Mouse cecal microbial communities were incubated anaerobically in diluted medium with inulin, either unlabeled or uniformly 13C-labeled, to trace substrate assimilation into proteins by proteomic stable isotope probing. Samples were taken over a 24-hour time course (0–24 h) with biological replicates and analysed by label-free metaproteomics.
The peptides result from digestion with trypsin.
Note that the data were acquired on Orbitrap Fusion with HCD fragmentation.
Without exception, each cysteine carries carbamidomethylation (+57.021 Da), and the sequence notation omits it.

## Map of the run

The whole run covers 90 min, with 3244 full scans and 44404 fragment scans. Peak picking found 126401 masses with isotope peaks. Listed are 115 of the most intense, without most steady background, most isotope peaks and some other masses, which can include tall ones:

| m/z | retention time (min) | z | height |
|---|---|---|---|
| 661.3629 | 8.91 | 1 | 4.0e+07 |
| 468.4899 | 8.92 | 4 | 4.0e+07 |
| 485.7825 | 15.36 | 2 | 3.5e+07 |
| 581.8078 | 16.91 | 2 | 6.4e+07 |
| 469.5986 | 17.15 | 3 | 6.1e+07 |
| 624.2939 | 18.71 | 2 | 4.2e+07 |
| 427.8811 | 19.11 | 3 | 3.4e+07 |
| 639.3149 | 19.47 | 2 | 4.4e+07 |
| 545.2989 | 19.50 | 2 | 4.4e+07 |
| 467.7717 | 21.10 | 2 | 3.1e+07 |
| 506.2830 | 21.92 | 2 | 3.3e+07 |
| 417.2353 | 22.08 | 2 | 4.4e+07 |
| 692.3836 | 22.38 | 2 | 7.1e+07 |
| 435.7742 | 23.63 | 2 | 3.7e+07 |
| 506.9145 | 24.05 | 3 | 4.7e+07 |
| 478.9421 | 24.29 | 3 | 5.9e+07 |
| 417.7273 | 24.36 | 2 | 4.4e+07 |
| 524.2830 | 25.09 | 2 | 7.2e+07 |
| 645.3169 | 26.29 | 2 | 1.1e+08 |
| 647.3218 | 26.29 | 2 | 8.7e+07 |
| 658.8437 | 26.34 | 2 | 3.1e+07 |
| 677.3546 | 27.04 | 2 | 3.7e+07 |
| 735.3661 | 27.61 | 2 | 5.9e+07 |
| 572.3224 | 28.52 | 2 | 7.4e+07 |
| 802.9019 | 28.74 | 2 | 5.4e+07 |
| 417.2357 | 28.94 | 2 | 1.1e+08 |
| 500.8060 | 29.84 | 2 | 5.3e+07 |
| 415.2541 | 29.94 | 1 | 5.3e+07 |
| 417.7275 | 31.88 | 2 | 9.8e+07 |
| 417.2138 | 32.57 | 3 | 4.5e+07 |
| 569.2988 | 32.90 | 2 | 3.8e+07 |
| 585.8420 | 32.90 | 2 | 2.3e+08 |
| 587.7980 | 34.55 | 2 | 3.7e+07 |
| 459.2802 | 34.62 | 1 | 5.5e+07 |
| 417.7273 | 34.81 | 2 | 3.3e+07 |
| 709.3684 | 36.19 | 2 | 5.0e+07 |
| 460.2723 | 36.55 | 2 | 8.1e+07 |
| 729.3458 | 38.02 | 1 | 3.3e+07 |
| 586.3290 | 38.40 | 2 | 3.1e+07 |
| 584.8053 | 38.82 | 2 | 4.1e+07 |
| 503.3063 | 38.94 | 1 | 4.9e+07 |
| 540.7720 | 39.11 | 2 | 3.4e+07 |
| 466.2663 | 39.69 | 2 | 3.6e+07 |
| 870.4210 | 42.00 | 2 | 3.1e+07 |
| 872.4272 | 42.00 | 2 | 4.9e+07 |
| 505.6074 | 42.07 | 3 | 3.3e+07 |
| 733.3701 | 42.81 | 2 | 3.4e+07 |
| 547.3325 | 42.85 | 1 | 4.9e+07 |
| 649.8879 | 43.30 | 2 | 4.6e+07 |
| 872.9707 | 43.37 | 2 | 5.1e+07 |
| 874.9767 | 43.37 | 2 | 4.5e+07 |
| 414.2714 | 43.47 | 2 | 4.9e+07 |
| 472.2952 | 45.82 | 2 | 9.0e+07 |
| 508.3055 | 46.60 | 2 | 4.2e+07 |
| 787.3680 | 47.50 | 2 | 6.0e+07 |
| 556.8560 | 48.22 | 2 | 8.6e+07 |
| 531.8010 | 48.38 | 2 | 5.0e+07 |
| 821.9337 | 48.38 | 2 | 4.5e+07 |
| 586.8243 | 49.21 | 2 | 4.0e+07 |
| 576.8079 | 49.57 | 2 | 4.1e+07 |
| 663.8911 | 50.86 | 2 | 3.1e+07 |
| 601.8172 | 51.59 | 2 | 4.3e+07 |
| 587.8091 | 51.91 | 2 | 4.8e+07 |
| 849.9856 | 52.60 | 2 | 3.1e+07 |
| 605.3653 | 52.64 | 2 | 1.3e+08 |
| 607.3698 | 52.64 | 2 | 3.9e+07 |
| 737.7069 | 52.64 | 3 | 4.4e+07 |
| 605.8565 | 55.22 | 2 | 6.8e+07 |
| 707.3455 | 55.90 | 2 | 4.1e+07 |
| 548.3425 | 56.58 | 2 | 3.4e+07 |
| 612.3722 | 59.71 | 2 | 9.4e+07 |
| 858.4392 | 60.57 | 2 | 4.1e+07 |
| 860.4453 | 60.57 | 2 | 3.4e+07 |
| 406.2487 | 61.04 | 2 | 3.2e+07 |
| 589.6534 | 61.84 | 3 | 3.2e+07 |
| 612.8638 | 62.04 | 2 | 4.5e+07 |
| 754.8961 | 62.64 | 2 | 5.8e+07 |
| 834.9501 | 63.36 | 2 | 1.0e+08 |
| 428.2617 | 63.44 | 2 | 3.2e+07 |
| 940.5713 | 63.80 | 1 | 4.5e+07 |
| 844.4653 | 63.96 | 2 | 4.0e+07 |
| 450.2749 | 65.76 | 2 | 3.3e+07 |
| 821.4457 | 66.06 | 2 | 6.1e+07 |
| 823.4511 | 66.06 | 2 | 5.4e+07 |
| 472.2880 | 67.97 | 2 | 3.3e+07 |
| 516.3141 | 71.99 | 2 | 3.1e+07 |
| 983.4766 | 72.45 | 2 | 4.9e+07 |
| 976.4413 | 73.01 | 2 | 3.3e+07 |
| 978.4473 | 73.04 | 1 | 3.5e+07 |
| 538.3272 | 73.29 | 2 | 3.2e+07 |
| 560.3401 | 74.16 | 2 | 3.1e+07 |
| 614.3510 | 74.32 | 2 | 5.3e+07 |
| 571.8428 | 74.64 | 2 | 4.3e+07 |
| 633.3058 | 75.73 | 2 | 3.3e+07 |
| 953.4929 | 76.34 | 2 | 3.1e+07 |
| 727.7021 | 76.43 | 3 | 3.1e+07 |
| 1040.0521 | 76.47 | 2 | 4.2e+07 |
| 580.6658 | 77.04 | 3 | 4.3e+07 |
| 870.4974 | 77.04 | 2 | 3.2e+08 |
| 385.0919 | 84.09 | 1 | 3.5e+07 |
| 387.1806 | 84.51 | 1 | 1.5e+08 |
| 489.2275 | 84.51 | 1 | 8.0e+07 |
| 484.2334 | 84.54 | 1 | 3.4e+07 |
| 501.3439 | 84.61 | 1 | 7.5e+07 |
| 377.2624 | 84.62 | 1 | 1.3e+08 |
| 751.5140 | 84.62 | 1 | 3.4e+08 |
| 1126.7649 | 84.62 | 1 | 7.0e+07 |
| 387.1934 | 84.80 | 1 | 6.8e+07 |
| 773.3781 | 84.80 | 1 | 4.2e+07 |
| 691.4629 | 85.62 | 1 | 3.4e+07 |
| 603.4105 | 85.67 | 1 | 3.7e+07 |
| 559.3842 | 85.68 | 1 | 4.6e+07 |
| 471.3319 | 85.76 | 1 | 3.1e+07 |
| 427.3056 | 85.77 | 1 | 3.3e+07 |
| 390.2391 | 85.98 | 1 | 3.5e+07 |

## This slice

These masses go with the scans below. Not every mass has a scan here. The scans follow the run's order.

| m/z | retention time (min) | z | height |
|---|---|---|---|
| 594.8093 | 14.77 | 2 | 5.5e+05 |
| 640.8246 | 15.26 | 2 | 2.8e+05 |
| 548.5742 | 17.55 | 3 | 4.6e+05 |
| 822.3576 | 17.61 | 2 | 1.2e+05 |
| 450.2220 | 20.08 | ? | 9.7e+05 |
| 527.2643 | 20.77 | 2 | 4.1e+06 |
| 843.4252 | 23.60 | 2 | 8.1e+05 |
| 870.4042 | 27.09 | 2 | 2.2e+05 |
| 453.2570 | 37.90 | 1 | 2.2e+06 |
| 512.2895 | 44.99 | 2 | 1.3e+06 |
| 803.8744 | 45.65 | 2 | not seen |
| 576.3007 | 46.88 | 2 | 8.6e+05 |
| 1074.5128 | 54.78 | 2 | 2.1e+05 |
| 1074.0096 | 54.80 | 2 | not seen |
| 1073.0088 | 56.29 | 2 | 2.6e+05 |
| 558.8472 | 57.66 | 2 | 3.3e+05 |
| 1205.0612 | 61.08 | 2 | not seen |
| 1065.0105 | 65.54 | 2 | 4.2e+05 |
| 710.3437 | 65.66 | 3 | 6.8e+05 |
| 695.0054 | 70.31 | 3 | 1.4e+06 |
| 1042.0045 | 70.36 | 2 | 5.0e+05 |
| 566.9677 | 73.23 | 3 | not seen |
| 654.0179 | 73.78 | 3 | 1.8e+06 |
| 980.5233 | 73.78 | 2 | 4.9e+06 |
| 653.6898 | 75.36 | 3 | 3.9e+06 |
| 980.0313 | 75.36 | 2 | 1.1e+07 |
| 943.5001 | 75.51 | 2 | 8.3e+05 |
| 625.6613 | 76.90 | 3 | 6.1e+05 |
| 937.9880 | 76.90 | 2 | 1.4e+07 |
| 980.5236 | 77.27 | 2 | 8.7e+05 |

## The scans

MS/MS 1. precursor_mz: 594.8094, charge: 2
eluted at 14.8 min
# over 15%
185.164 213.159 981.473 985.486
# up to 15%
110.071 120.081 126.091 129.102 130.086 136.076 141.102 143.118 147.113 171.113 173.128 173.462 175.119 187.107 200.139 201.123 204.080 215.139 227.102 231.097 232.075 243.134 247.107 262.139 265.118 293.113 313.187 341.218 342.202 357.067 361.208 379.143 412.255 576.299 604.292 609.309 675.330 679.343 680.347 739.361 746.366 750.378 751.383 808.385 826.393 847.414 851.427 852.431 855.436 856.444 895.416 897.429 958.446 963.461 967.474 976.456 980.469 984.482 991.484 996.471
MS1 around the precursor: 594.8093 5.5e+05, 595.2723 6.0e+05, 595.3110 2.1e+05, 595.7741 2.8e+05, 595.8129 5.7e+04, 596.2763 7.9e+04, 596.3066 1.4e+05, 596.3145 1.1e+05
Leading candidate: VIETAANEVDK
Estimated confidence: 99%
Fragment ions: y1 147.113, y2 262.139, y3 361.208, y5 604.292, y6 675.330, y7 746.366, y8 847.414, y9 976.456, b2 213.159, b3 342.202, y1-H2O 129.102, y1-NH3 130.086, y9-H2O 958.446, a2 185.164

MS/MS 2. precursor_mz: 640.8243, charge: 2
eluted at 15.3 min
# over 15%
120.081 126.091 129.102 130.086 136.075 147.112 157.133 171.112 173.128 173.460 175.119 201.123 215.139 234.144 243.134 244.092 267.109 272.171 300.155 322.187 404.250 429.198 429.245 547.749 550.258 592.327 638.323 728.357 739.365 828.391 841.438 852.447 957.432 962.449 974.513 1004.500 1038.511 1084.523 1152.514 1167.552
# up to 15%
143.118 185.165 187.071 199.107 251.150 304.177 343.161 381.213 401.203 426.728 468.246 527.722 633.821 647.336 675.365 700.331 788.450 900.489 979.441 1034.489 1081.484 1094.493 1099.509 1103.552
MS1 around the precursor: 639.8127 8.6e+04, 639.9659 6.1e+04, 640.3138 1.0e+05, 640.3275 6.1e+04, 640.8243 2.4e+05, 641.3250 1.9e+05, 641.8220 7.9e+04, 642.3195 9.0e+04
Leading candidate: IEGEIM(ox)STGTVK
Estimated confidence: 99%
Fragment ions: y1 147.112, y4 404.250, y6 592.327, y7 739.365, y8 852.447, y8++ 426.728, y10 1038.511, y11 1167.552, b2 243.134, b3 300.155, b4 429.198, y1-H2O 129.102, y1-NH3 130.086, y7-CH4SO 675.365, y8-CH4SO 788.450, y10-CH4SO 974.513, y11-CH4SO 1103.552, a2 215.139, a4 401.203

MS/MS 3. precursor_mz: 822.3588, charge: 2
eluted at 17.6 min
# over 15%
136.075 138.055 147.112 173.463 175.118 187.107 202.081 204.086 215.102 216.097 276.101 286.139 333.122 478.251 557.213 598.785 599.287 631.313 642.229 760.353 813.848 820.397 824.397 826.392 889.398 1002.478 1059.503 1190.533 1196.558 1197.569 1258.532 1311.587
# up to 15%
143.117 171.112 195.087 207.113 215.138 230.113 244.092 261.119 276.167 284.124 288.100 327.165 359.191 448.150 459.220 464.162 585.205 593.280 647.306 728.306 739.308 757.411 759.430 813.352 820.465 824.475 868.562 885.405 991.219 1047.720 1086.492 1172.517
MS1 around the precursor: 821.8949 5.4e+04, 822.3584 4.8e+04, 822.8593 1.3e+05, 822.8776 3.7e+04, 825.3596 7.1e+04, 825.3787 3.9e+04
Leading candidate: NSMDHGIEENVQDR
Estimated confidence: 99%
Fragment ions: y1 175.118, y5 631.313, y6 760.353, y7 889.398, y8 1002.478, y9 1059.503, y10 1196.558, y10++ 598.785, y11 1311.587, b2 202.081, b3 333.122, b4 448.150, b5 585.205, b6 642.229, a5 557.213, parent-H2O++ 813.352, parent-NH3++ 813.848, y10++ isotope 599.287, y10 isotope 1197.569

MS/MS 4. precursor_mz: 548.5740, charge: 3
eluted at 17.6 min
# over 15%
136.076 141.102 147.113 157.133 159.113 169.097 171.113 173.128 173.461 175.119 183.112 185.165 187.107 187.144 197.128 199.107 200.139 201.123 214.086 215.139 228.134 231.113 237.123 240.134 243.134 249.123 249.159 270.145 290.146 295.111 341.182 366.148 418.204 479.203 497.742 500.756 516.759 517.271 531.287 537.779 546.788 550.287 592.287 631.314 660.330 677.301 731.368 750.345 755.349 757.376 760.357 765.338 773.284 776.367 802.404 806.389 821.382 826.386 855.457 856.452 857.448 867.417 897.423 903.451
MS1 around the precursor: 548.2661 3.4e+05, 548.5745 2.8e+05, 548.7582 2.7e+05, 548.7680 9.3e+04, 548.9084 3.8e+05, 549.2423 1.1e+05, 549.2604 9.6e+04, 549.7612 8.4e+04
The same neutral mass as scan 3, in a different charge state and at about the same time. Recurring here: scan 3's y1, y5 and y6.
Leading candidate: NSMDHGIEENVQDR
Estimated confidence: 90%
Fragment ions: y1 175.119, y2 290.146, y3 418.204, y4 517.271, y5 631.314, y6 760.357, y13++ 765.338

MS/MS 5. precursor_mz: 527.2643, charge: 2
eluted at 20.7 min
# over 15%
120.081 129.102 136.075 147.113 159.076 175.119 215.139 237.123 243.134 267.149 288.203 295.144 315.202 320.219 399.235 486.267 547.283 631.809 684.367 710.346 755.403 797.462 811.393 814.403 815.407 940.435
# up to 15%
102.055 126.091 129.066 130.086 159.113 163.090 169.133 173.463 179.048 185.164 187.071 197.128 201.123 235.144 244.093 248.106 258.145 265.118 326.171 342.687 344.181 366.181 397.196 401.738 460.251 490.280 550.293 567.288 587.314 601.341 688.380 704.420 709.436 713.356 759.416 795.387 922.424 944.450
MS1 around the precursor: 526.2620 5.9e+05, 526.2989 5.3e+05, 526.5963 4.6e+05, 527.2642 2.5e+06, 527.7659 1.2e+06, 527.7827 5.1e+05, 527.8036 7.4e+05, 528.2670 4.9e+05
Leading candidate: LETYSGDLR
Estimated confidence: 99%
Fragment ions: y1 175.119, y2 288.203, y4 460.251, y5 547.283, y6 710.346, y7 811.393, y8 940.435, b2 243.134, b3 344.181, y7-H2O++ 397.196, y8-H2O 922.424, b3-H2O 326.171, a2 215.139, E immonium 102.055, Y immonium 136.075

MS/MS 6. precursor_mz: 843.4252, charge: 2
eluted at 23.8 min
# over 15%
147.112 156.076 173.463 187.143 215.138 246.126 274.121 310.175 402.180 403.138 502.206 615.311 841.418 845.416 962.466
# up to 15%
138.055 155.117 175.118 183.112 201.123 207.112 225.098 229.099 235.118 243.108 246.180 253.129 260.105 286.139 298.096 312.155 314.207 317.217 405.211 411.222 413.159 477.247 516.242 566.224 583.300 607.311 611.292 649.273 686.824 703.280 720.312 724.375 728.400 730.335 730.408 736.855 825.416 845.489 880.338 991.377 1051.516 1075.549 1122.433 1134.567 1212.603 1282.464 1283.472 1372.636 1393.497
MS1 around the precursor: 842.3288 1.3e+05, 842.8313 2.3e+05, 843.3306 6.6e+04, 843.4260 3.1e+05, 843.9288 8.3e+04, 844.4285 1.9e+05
Leading candidate: TIVCHLGNGASVCAVK
Estimated confidence: 99%
Fragment ions: y1 147.112, y2 246.180, y3 317.217, y4 477.247, y10 962.466, y11 1075.549, y12 1212.603, y13 1372.636, y13++ 686.824, b2 215.138, b3 314.207, b5 611.292, b6 724.375, a2 187.143, a5 583.300, int(NGA) 243.108

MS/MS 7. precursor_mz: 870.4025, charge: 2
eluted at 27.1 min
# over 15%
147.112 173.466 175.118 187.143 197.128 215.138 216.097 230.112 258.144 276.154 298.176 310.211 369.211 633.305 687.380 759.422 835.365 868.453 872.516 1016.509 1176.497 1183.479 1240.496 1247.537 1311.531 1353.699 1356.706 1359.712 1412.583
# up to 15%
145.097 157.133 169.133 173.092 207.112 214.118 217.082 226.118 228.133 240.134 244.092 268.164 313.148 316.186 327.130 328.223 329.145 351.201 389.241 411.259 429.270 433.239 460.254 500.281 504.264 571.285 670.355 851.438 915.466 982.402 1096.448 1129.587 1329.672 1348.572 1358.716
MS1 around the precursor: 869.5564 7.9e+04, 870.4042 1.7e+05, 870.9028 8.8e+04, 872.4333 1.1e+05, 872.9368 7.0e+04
Leading candidate: ITITAGSNM(ox)SEEDIDK
Estimated confidence: 99%
Fragment ions: y1 147.112, y7 835.365, y8 982.402, y9 1096.448, y10 1183.479, y11 1240.496, y12 1311.531, y13 1412.583, b2 215.138, b3 328.223, b4 429.270, y11-CH4SO 1176.497, y12-CH4SO 1247.537, b2-H2O 197.128, b3-H2O 310.211, b4-H2O 411.259, a2 187.143, int(AGS) 216.097, int(TAG) 230.112, int(TIT-H2O) 298.176, int(TIT) 316.186

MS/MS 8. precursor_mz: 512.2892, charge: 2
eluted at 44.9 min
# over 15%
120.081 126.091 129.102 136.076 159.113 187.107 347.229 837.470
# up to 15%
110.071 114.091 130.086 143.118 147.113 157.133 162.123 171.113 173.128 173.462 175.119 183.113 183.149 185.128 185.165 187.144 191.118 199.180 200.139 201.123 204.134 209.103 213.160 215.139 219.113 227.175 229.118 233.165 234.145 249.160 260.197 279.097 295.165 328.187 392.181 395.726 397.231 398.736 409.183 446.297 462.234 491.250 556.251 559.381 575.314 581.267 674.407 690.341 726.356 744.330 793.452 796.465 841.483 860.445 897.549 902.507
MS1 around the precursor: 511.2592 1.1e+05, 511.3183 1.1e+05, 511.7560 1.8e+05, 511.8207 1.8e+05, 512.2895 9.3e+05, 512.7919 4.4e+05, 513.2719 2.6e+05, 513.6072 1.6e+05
Leading candidate: SVYDIVLSK
Estimated confidence: 99%
Fragment ions: y1 147.113, y2 234.145, y3 347.229, y4 446.297, y5 559.381, y6 674.407, y7 837.470, b2 187.107, y1-H2O 129.102, y1-NH3 130.086, y4-NH3++ 215.139, a2 159.113, int(LS-CO) 173.128, int(LS-H2O) 183.113, int(IV-CO) 185.165, int(LS) 201.123, int(IV) 213.160, int(DI) 229.118, int(YD) 279.097, int(DIV) 328.187, int(YDI) 392.181, int(VYDI) 491.250, Y immonium 136.076

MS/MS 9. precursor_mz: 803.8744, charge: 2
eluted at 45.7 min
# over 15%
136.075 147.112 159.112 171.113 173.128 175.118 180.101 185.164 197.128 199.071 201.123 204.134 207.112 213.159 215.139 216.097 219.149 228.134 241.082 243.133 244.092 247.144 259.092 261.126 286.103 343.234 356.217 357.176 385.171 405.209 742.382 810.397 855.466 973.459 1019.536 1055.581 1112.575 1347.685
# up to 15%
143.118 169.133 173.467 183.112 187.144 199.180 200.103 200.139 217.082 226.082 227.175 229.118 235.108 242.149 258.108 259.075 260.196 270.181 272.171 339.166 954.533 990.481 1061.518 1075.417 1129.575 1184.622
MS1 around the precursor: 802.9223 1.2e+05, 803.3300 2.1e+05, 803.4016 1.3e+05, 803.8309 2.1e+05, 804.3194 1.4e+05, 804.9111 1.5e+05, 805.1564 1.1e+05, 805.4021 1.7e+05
Leading candidate: YADGNLYYEISNGK
Estimated confidence: 90%
Fragment ions: y1 147.112, y2 204.134, y4 405.209, y7 810.397, y8 973.459, b2 235.108, a2 207.112, Y immonium 136.075

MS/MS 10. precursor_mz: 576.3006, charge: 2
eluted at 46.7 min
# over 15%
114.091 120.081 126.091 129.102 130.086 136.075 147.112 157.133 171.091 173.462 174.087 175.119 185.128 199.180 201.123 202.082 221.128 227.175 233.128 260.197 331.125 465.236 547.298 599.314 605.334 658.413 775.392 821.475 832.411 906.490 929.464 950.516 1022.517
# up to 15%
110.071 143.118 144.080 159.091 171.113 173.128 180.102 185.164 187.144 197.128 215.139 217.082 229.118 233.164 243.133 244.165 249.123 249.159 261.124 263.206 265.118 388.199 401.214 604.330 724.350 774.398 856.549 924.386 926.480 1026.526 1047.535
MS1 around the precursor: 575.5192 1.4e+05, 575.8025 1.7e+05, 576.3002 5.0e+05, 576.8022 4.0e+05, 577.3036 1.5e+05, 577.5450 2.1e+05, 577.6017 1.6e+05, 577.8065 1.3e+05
Leading candidate: NSEYGLDILK
Estimated confidence: 99%
Fragment ions: y1 147.112, y2 260.197, y6 658.413, y7 821.475, y8 950.516, b2 202.082, b3 331.125, y1-H2O 129.102, y1-NH3 130.086, a2 174.087, Y immonium 136.075

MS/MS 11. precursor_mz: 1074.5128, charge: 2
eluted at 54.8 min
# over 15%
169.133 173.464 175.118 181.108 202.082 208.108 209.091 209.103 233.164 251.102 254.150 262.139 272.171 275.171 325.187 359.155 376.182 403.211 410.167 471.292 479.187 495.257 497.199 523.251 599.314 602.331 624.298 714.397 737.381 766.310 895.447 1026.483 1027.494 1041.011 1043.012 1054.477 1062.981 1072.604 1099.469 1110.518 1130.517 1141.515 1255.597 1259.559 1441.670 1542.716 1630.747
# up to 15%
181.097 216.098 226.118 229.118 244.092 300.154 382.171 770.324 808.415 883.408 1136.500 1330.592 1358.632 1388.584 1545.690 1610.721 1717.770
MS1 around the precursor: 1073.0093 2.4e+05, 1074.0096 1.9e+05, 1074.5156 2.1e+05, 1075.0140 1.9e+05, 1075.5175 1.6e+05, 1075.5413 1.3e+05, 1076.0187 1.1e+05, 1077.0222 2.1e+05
Leading candidate: HADNNVDIQEFM(ox)IMPVGAK picked at isotope +3
Estimated confidence: 70%
Fragment ions: y3 275.171, y5 471.292, y6 602.331, b2 209.103, b7 766.310, b10 1136.500, b14-CH4SO 1610.721, a2 181.108, parent-CH4SO++ 1041.011

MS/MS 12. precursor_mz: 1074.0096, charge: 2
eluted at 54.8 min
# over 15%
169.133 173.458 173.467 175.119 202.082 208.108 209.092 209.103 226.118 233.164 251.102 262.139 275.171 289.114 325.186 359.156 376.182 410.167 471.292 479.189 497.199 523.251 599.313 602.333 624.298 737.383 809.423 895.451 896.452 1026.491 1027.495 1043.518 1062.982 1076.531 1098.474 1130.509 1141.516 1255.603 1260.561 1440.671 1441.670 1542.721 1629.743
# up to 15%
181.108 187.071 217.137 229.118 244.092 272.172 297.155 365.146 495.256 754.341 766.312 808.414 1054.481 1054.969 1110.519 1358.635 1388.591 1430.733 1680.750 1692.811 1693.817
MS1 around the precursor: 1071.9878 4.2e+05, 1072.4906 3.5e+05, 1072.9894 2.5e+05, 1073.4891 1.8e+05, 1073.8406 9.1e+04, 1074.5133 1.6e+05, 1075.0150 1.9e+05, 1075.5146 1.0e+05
Leading candidate: HADNNVDIQEFM(ox)IMPVGAK picked at isotope +2
Estimated confidence: 55%
Fragment ions: y3 275.171, y5 471.292, y6 602.333, b2 209.103, b7 766.312, y13-CH4SO 1430.733, a2 181.108

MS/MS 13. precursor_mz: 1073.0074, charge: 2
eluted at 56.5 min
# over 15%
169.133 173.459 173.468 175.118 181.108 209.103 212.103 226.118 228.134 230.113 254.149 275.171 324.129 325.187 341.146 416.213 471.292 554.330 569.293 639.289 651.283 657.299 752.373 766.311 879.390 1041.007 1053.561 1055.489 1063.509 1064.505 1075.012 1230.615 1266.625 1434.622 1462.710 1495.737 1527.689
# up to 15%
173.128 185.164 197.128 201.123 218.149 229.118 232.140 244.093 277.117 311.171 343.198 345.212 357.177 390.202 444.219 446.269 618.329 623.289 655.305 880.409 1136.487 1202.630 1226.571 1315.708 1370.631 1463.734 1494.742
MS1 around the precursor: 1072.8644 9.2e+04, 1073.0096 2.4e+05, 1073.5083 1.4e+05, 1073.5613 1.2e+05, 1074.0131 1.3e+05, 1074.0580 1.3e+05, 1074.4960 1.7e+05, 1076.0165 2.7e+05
Leading candidate: HADNNVDIQEFMIM(ox)PVGAK
Estimated confidence: 99%
Fragment ions: y2 218.149, y3 275.171, y5 471.292, y6 618.329, y11 1266.625, y13 1494.742, b2 209.103, b3 324.129, b6 651.283, b7 766.311, b8 879.390, b10 1136.487, b13 1527.689, y2-NH3 201.123, y6-CH4SO 554.330, y12-CH4SO 1315.708, a2 181.108, a6 623.289, parent-CH4SO++ 1041.007, parent-NH3++ 1064.505, int(VGA) 228.134, int(PVG) 254.149, int(PVGA) 325.187, int(DIQ) 357.177, y13 isotope 1495.737

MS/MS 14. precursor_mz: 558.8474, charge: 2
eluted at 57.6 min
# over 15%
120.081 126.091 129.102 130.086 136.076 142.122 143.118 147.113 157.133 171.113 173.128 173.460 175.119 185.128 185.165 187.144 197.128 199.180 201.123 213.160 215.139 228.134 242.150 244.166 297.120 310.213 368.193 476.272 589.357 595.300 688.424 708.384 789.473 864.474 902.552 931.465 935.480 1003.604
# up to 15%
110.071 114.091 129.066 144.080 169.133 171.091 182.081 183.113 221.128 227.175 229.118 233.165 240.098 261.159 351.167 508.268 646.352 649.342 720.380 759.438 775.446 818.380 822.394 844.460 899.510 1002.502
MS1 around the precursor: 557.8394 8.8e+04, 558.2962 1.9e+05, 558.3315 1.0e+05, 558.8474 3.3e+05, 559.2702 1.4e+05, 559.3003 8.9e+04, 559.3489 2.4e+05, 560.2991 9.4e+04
Leading candidate: LTLTVLSLEK
Estimated confidence: 99%
Fragment ions: y1 147.113, y4 476.272, y5 589.357, y6 688.424, y7 789.473, y8 902.552, y9 1003.604, b2 215.139, y1-H2O 129.102, y1-NH3 130.086, b2-H2O 197.128, b3-H2O 310.213, a2 187.144

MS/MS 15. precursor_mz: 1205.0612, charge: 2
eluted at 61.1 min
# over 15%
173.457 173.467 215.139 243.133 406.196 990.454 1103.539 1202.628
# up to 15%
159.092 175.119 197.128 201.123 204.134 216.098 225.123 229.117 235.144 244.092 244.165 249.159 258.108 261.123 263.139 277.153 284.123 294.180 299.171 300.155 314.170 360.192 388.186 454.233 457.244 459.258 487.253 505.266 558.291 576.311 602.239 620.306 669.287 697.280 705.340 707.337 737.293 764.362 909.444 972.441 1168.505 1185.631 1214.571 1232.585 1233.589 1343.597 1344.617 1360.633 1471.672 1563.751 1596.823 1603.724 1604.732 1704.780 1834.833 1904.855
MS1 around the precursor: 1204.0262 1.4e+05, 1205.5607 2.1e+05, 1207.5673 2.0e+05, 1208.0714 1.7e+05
Leading candidate: ELYVAETDQQELPEGSYYFK
Estimated confidence: 99%
Fragment ions: y2 294.180, y3 457.244, y4 620.306, y5 707.337, y6 764.362, y8 990.454, y9 1103.539, y10 1232.585, y11 1360.633, y13 1603.724, y14 1704.780, y16 1904.855, b2 243.133, b3 406.196, b4 505.266, b6 705.340, y2-NH3 277.153, y8-H2O 972.441, y10-H2O 1214.571, y11-NH3 1343.597, y12-NH3 1471.672, b2-H2O 225.123, b3-H2O 388.186, b4-H2O 487.253, b5-H2O 558.291, a2 215.139, int(DQ-CO) 216.098, int(YV-CO) 235.144, int(DQ) 244.092, int(QE) 258.108, int(YV) 263.139, int(PEG) 284.123, int(VAE) 300.155, int(PEGSYY) 697.280, y10 isotope 1233.589, y13 isotope 1604.732

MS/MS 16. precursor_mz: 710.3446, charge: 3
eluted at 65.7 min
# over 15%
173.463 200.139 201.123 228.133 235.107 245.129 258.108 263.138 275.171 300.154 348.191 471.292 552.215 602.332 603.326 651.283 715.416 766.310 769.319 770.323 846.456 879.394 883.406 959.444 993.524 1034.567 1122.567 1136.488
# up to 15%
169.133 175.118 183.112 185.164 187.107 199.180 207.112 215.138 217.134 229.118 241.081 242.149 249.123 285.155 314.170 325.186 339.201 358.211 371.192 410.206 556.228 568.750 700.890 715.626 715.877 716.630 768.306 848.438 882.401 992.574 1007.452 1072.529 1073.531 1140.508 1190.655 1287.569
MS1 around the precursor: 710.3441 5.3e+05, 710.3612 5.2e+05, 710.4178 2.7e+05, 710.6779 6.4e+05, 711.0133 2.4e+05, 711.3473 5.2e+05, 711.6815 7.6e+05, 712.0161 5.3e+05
Relative to scan 13, this peptide measures about 15.99 Da lighter. Recurring here: scan 13's b6, b7, b8, b10, y3 and y5. Moved by the same mass: scan 13's y6 to 602.332.
Leading candidate: HADNNVDIQEFMIMPVGAK
Estimated confidence: 99%
Fragment ions: y3 275.171, y5 471.292, y6 602.332, y7 715.416, y7++ 358.211, y8 846.456, y9 993.524, y10 1122.567, b5 552.215, b6 651.283, b7 766.310, b8 879.394, b9 1007.452, b10 1136.488, b10++ 568.750, y2-H2O 200.139, y2-NH3 201.123, int(VGA) 228.133, int(DI) 229.118, int(IQ) 242.149, int(QE) 258.108, int(PVGA) 325.186, int(IQE) 371.192

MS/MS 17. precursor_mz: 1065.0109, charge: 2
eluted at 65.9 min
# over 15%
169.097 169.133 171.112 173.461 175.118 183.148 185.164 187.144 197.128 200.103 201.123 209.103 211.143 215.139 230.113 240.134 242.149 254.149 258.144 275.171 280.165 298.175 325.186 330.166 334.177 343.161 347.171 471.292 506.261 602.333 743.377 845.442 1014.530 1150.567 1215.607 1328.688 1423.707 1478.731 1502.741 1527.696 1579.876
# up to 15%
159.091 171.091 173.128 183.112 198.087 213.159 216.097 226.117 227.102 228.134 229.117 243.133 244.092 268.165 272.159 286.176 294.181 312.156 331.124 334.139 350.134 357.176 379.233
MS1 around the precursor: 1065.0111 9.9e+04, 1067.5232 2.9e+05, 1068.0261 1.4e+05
Same neutral mass as scan 16, in a different charge state and at about the same time. Shared peaks include scan 16's y3, y5 and y6.
Leading candidate: HADNNVDIQEFMIMPVGAK
Estimated confidence: 90%
Fragment ions: y3 275.171, y5 471.292, y6 602.333, y13 1478.731, b2 209.103, b13 1527.696, y2-NH3 201.123, y3-NH3 258.144

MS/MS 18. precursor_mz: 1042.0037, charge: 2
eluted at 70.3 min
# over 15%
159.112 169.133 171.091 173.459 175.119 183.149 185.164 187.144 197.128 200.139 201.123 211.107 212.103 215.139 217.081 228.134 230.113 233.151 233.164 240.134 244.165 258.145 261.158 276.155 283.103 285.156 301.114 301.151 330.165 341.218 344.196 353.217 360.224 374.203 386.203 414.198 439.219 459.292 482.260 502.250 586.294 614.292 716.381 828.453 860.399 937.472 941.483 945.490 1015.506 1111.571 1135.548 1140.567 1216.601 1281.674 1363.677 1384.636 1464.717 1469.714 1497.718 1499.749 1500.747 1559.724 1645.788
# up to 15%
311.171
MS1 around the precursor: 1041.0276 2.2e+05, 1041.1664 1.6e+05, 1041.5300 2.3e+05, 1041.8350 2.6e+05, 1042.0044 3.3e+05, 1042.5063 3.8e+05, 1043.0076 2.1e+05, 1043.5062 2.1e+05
Leading candidate: TDLFHPLEDGSTALFYEK
Estimated confidence: 90%
Fragment ions: y2 276.155, y3 439.219, y9 1015.506, y13 1469.714, b2 217.081, b3 330.165, b5 614.292, b13 1384.636, b14 1497.718, y2-H2O 258.145, a5 586.294

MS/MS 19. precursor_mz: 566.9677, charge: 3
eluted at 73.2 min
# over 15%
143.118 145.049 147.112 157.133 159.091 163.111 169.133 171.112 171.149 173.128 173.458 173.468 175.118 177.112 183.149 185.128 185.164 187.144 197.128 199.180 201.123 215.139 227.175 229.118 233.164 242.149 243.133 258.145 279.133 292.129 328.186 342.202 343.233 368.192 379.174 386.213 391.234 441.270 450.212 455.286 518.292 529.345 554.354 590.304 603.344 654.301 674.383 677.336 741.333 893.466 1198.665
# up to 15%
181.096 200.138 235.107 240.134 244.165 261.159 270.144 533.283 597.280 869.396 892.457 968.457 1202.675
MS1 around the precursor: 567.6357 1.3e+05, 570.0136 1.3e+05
Leading candidate: LIVDLIYQSGFAGM(ox)R
Estimated confidence: 99%
Fragment ions: y1 175.118, y3 379.174, y4 450.212, y5 597.280, y6 654.301, y7 741.333, y8 869.396, b2 227.175, b4 441.270, b5 554.354, y4-CH4SO 386.213, y5-CH4SO 533.283, y6-CH4SO 590.304, y7-CH4SO 677.336, y9-CH4SO 968.457, a2 199.180, int(SGF) 292.129, int(IVD) 328.186, int(DLI) 342.202, int(LIYQ) 518.292

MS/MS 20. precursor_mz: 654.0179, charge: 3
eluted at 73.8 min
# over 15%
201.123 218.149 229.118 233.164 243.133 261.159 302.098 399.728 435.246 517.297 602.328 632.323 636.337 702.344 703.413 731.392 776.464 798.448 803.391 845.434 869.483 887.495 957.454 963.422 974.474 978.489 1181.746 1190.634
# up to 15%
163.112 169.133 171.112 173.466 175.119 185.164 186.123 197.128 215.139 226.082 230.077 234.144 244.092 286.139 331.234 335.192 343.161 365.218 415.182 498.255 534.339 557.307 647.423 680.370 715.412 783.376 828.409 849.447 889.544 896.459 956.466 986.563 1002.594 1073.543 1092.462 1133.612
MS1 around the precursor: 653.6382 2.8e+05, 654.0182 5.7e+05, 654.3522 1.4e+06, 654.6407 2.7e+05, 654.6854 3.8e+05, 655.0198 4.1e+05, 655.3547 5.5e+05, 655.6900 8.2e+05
Leading candidate: FLGQGVLTAVENVN(deam)GEIAK
Estimated confidence: 99%
Fragment ions: y2 218.149, y3 331.234, y5 517.297, y6 632.323, y7 731.392, y8 845.434, y9 974.474, y10 1073.543, b2 261.159, b6 602.328, b7 715.412, b9 887.495, b10 986.563, y2-NH3 201.123, y8-NH3 828.409, y9-H2O 956.466, y9-NH3 957.454, b8-H2O 798.448, b9-H2O 869.483, a2 233.164, int(LG) 171.112, int(LT-H2O) 197.128, int(LT) 215.139, int(EN-H2O) 226.082, int(VE) 229.118, int(EI) 243.133, int(EN) 244.092, int(N(deam)GE) 302.098, int(VEN) 343.161, int(N(deam)GEI) 415.182

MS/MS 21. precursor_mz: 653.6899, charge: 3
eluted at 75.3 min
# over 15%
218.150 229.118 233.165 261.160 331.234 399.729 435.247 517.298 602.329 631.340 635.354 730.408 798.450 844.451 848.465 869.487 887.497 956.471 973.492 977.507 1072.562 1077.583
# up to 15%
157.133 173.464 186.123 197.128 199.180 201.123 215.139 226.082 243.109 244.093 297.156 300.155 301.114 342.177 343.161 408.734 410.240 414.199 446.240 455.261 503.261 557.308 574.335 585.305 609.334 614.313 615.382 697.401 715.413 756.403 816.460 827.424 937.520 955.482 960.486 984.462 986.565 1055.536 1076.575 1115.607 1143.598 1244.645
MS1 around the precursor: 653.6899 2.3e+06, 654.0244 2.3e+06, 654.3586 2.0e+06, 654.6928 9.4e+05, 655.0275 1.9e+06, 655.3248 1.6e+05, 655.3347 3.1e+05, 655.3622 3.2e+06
Compared with scan 20, the neutral mass is about 0.98 Da lighter. The peaks in common include scan 20's b2, b6, b7, b9, b10, y2, y3 and y5. Moved by the same mass: that scan's y6 to 631.340, y7 to 730.408, y8 to 844.451, y9 to 973.492, y10 to 1072.562.
Leading candidate: FLGQGVLTAVENVNGEIAK
Estimated confidence: 99%
Fragment ions: y2 218.150, y3 331.234, y5 517.298, y6 631.340, y7 730.408, y8 844.451, y9 973.492, y10 1072.562, y11 1143.598, y12 1244.645, b2 261.160, b4 446.240, b5 503.261, b6 602.329, b7 715.413, b8 816.460, b9 887.497, b10 986.565, b11 1115.607, y2-NH3 201.123, y6-NH3 614.313, y8-NH3 827.424, y9-H2O 955.482, y9-NH3 956.471, y10-NH3 1055.536, b6-NH3 585.305, b7-H2O 697.401, b8-H2O 798.450, b9-H2O 869.487, a2 233.165, a6 574.335, int(LT-H2O) 197.128, int(LT) 215.139, int(EN-H2O) 226.082, int(VE) 229.118, int(GQG) 243.109, int(EN) 244.093, int(AVE) 300.155, int(NGE) 301.114, int(GQGV) 342.177, int(VEN) 343.161, int(AVEN) 414.199

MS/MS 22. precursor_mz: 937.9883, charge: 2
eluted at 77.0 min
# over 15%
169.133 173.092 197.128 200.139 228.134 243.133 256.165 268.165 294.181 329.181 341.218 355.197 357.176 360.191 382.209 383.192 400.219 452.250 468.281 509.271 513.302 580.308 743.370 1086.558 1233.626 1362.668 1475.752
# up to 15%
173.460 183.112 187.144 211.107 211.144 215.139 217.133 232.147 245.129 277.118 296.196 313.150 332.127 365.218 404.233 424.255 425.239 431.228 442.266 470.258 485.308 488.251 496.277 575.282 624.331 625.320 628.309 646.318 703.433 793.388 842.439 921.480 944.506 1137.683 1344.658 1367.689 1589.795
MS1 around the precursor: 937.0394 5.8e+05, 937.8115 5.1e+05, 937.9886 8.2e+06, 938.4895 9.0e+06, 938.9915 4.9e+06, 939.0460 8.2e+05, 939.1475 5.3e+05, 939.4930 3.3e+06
Leading candidate: ATLNLEFFPVYAGSAFK
Estimated confidence: 99%
Fragment ions: y2 294.181, y3 365.218, y4 452.250, y5 509.271, y6 580.308, y7 743.370, y8 842.439, y10 1086.558, y11 1233.626, y12 1362.668, y13 1475.752, y14 1589.795, b2 173.092, b4 400.219, b5 513.302, y9-H2O 921.480, y12-H2O 1344.658, b3-H2O 268.165, b4-H2O 382.209, b4-NH3 383.192, b5-NH3 496.277, b6-H2O 624.331, b6-NH3 625.320, a5 485.308, int(PV-CO) 169.133, int(TL-CO) 187.144, int(PV) 197.128, int(LN-CO) 200.139, int(TL) 215.139, int(FP-CO) 217.133, int(LN) 228.134, int(LE) 243.133, int(FP) 245.129, int(EF) 277.118, int(TLN) 329.181, int(LNL) 341.218, int(NLE) 357.176, int(PVY) 360.191, int(PVYA) 431.228, int(TLNL) 442.266, int(LNLE) 470.258, int(PVYAG) 488.251, int(PVYAGS) 575.282

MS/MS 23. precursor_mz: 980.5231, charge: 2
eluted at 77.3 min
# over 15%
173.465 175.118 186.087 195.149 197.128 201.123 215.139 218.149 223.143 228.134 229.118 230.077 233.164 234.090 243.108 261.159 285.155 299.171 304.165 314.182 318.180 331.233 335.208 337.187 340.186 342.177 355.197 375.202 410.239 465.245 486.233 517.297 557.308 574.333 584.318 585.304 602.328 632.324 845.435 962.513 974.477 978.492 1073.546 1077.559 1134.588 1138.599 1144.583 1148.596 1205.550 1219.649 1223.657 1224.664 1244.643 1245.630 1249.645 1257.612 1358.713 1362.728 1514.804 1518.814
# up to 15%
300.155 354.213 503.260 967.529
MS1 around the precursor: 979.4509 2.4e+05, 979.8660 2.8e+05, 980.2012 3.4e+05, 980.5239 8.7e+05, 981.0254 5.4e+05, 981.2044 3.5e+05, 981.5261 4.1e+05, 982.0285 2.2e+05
The same neutral mass as scan 20, at another charge, but 3 min later. Shared peaks include scan 20's b6, y2, y3, y5, y6, y8, y9 and y10.
Leading candidate: FLGQGVLTAVENVN(deam)GEIAK
Estimated confidence: 99%
Fragment ions: y2 218.149, y3 331.233, y5 517.297, y6 632.324, y8 845.435, y9 974.477, y10 1073.546, y11 1144.583, y12 1245.630, y13 1358.713, y15 1514.804, b2 261.159, b3 318.180, b5 503.260, b6 602.328, y2-NH3 201.123, b5-NH3 486.233, b6-H2O 584.318, b6-NH3 585.304, a2 233.164, a6 574.333, int(GQ) 186.087, int(LT-H2O) 197.128, int(LT) 215.139, int(VE) 229.118, int(GQG) 243.108, int(QGV) 285.155, int(LGQ) 299.171, int(AVE) 300.155, int(GQGV) 342.177

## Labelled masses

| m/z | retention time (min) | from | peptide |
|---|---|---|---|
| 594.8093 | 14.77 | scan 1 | VIETAANEVDK |
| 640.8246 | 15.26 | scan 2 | IEGEIM(ox)STGTVK |
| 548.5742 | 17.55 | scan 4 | NSMDHGIEENVQDR |
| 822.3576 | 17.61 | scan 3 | NSMDHGIEENVQDR |
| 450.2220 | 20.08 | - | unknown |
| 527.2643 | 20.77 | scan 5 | LETYSGDLR |
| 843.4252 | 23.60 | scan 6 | TIVCHLGNGASVCAVK |
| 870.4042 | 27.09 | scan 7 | ITITAGSNM(ox)SEEDIDK |
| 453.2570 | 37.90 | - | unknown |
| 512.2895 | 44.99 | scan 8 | SVYDIVLSK |
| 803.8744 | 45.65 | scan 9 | YADGNLYYEISNGK |
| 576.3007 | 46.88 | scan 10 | NSEYGLDILK |
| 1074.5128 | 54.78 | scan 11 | HADNNVDIQEFM(ox)IMPVGAK picked at isotope +3 (uncertain) |
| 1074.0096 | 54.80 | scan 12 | HADNNVDIQEFM(ox)IMPVGAK picked at isotope +2 (uncertain) |
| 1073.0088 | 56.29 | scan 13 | HADNNVDIQEFMIM(ox)PVGAK |
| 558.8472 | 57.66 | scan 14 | LTLTVLSLEK |
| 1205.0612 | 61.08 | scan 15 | ELYVAETDQQELPEGSYYFK |
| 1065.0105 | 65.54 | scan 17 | HADNNVDIQEFMIMPVGAK |
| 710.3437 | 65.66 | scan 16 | HADNNVDIQEFMIMPVGAK |
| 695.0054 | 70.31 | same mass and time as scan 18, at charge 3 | TDLFHPLEDGSTALFYEK |
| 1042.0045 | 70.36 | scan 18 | TDLFHPLEDGSTALFYEK |
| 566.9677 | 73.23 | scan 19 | LIVDLIYQSGFAGM(ox)R |
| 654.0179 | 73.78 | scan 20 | FLGQGVLTAVENVN(deam)GEIAK |
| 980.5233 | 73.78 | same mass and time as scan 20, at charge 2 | FLGQGVLTAVENVN(deam)GEIAK |
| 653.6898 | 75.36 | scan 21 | FLGQGVLTAVENVNGEIAK |
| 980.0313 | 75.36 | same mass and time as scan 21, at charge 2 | FLGQGVLTAVENVNGEIAK |
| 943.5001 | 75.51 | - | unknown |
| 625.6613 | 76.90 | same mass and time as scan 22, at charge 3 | ATLNLEFFPVYAGSAFK |
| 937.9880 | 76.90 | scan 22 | ATLNLEFFPVYAGSAFK |
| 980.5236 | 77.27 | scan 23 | FLGQGVLTAVENVN(deam)GEIAK |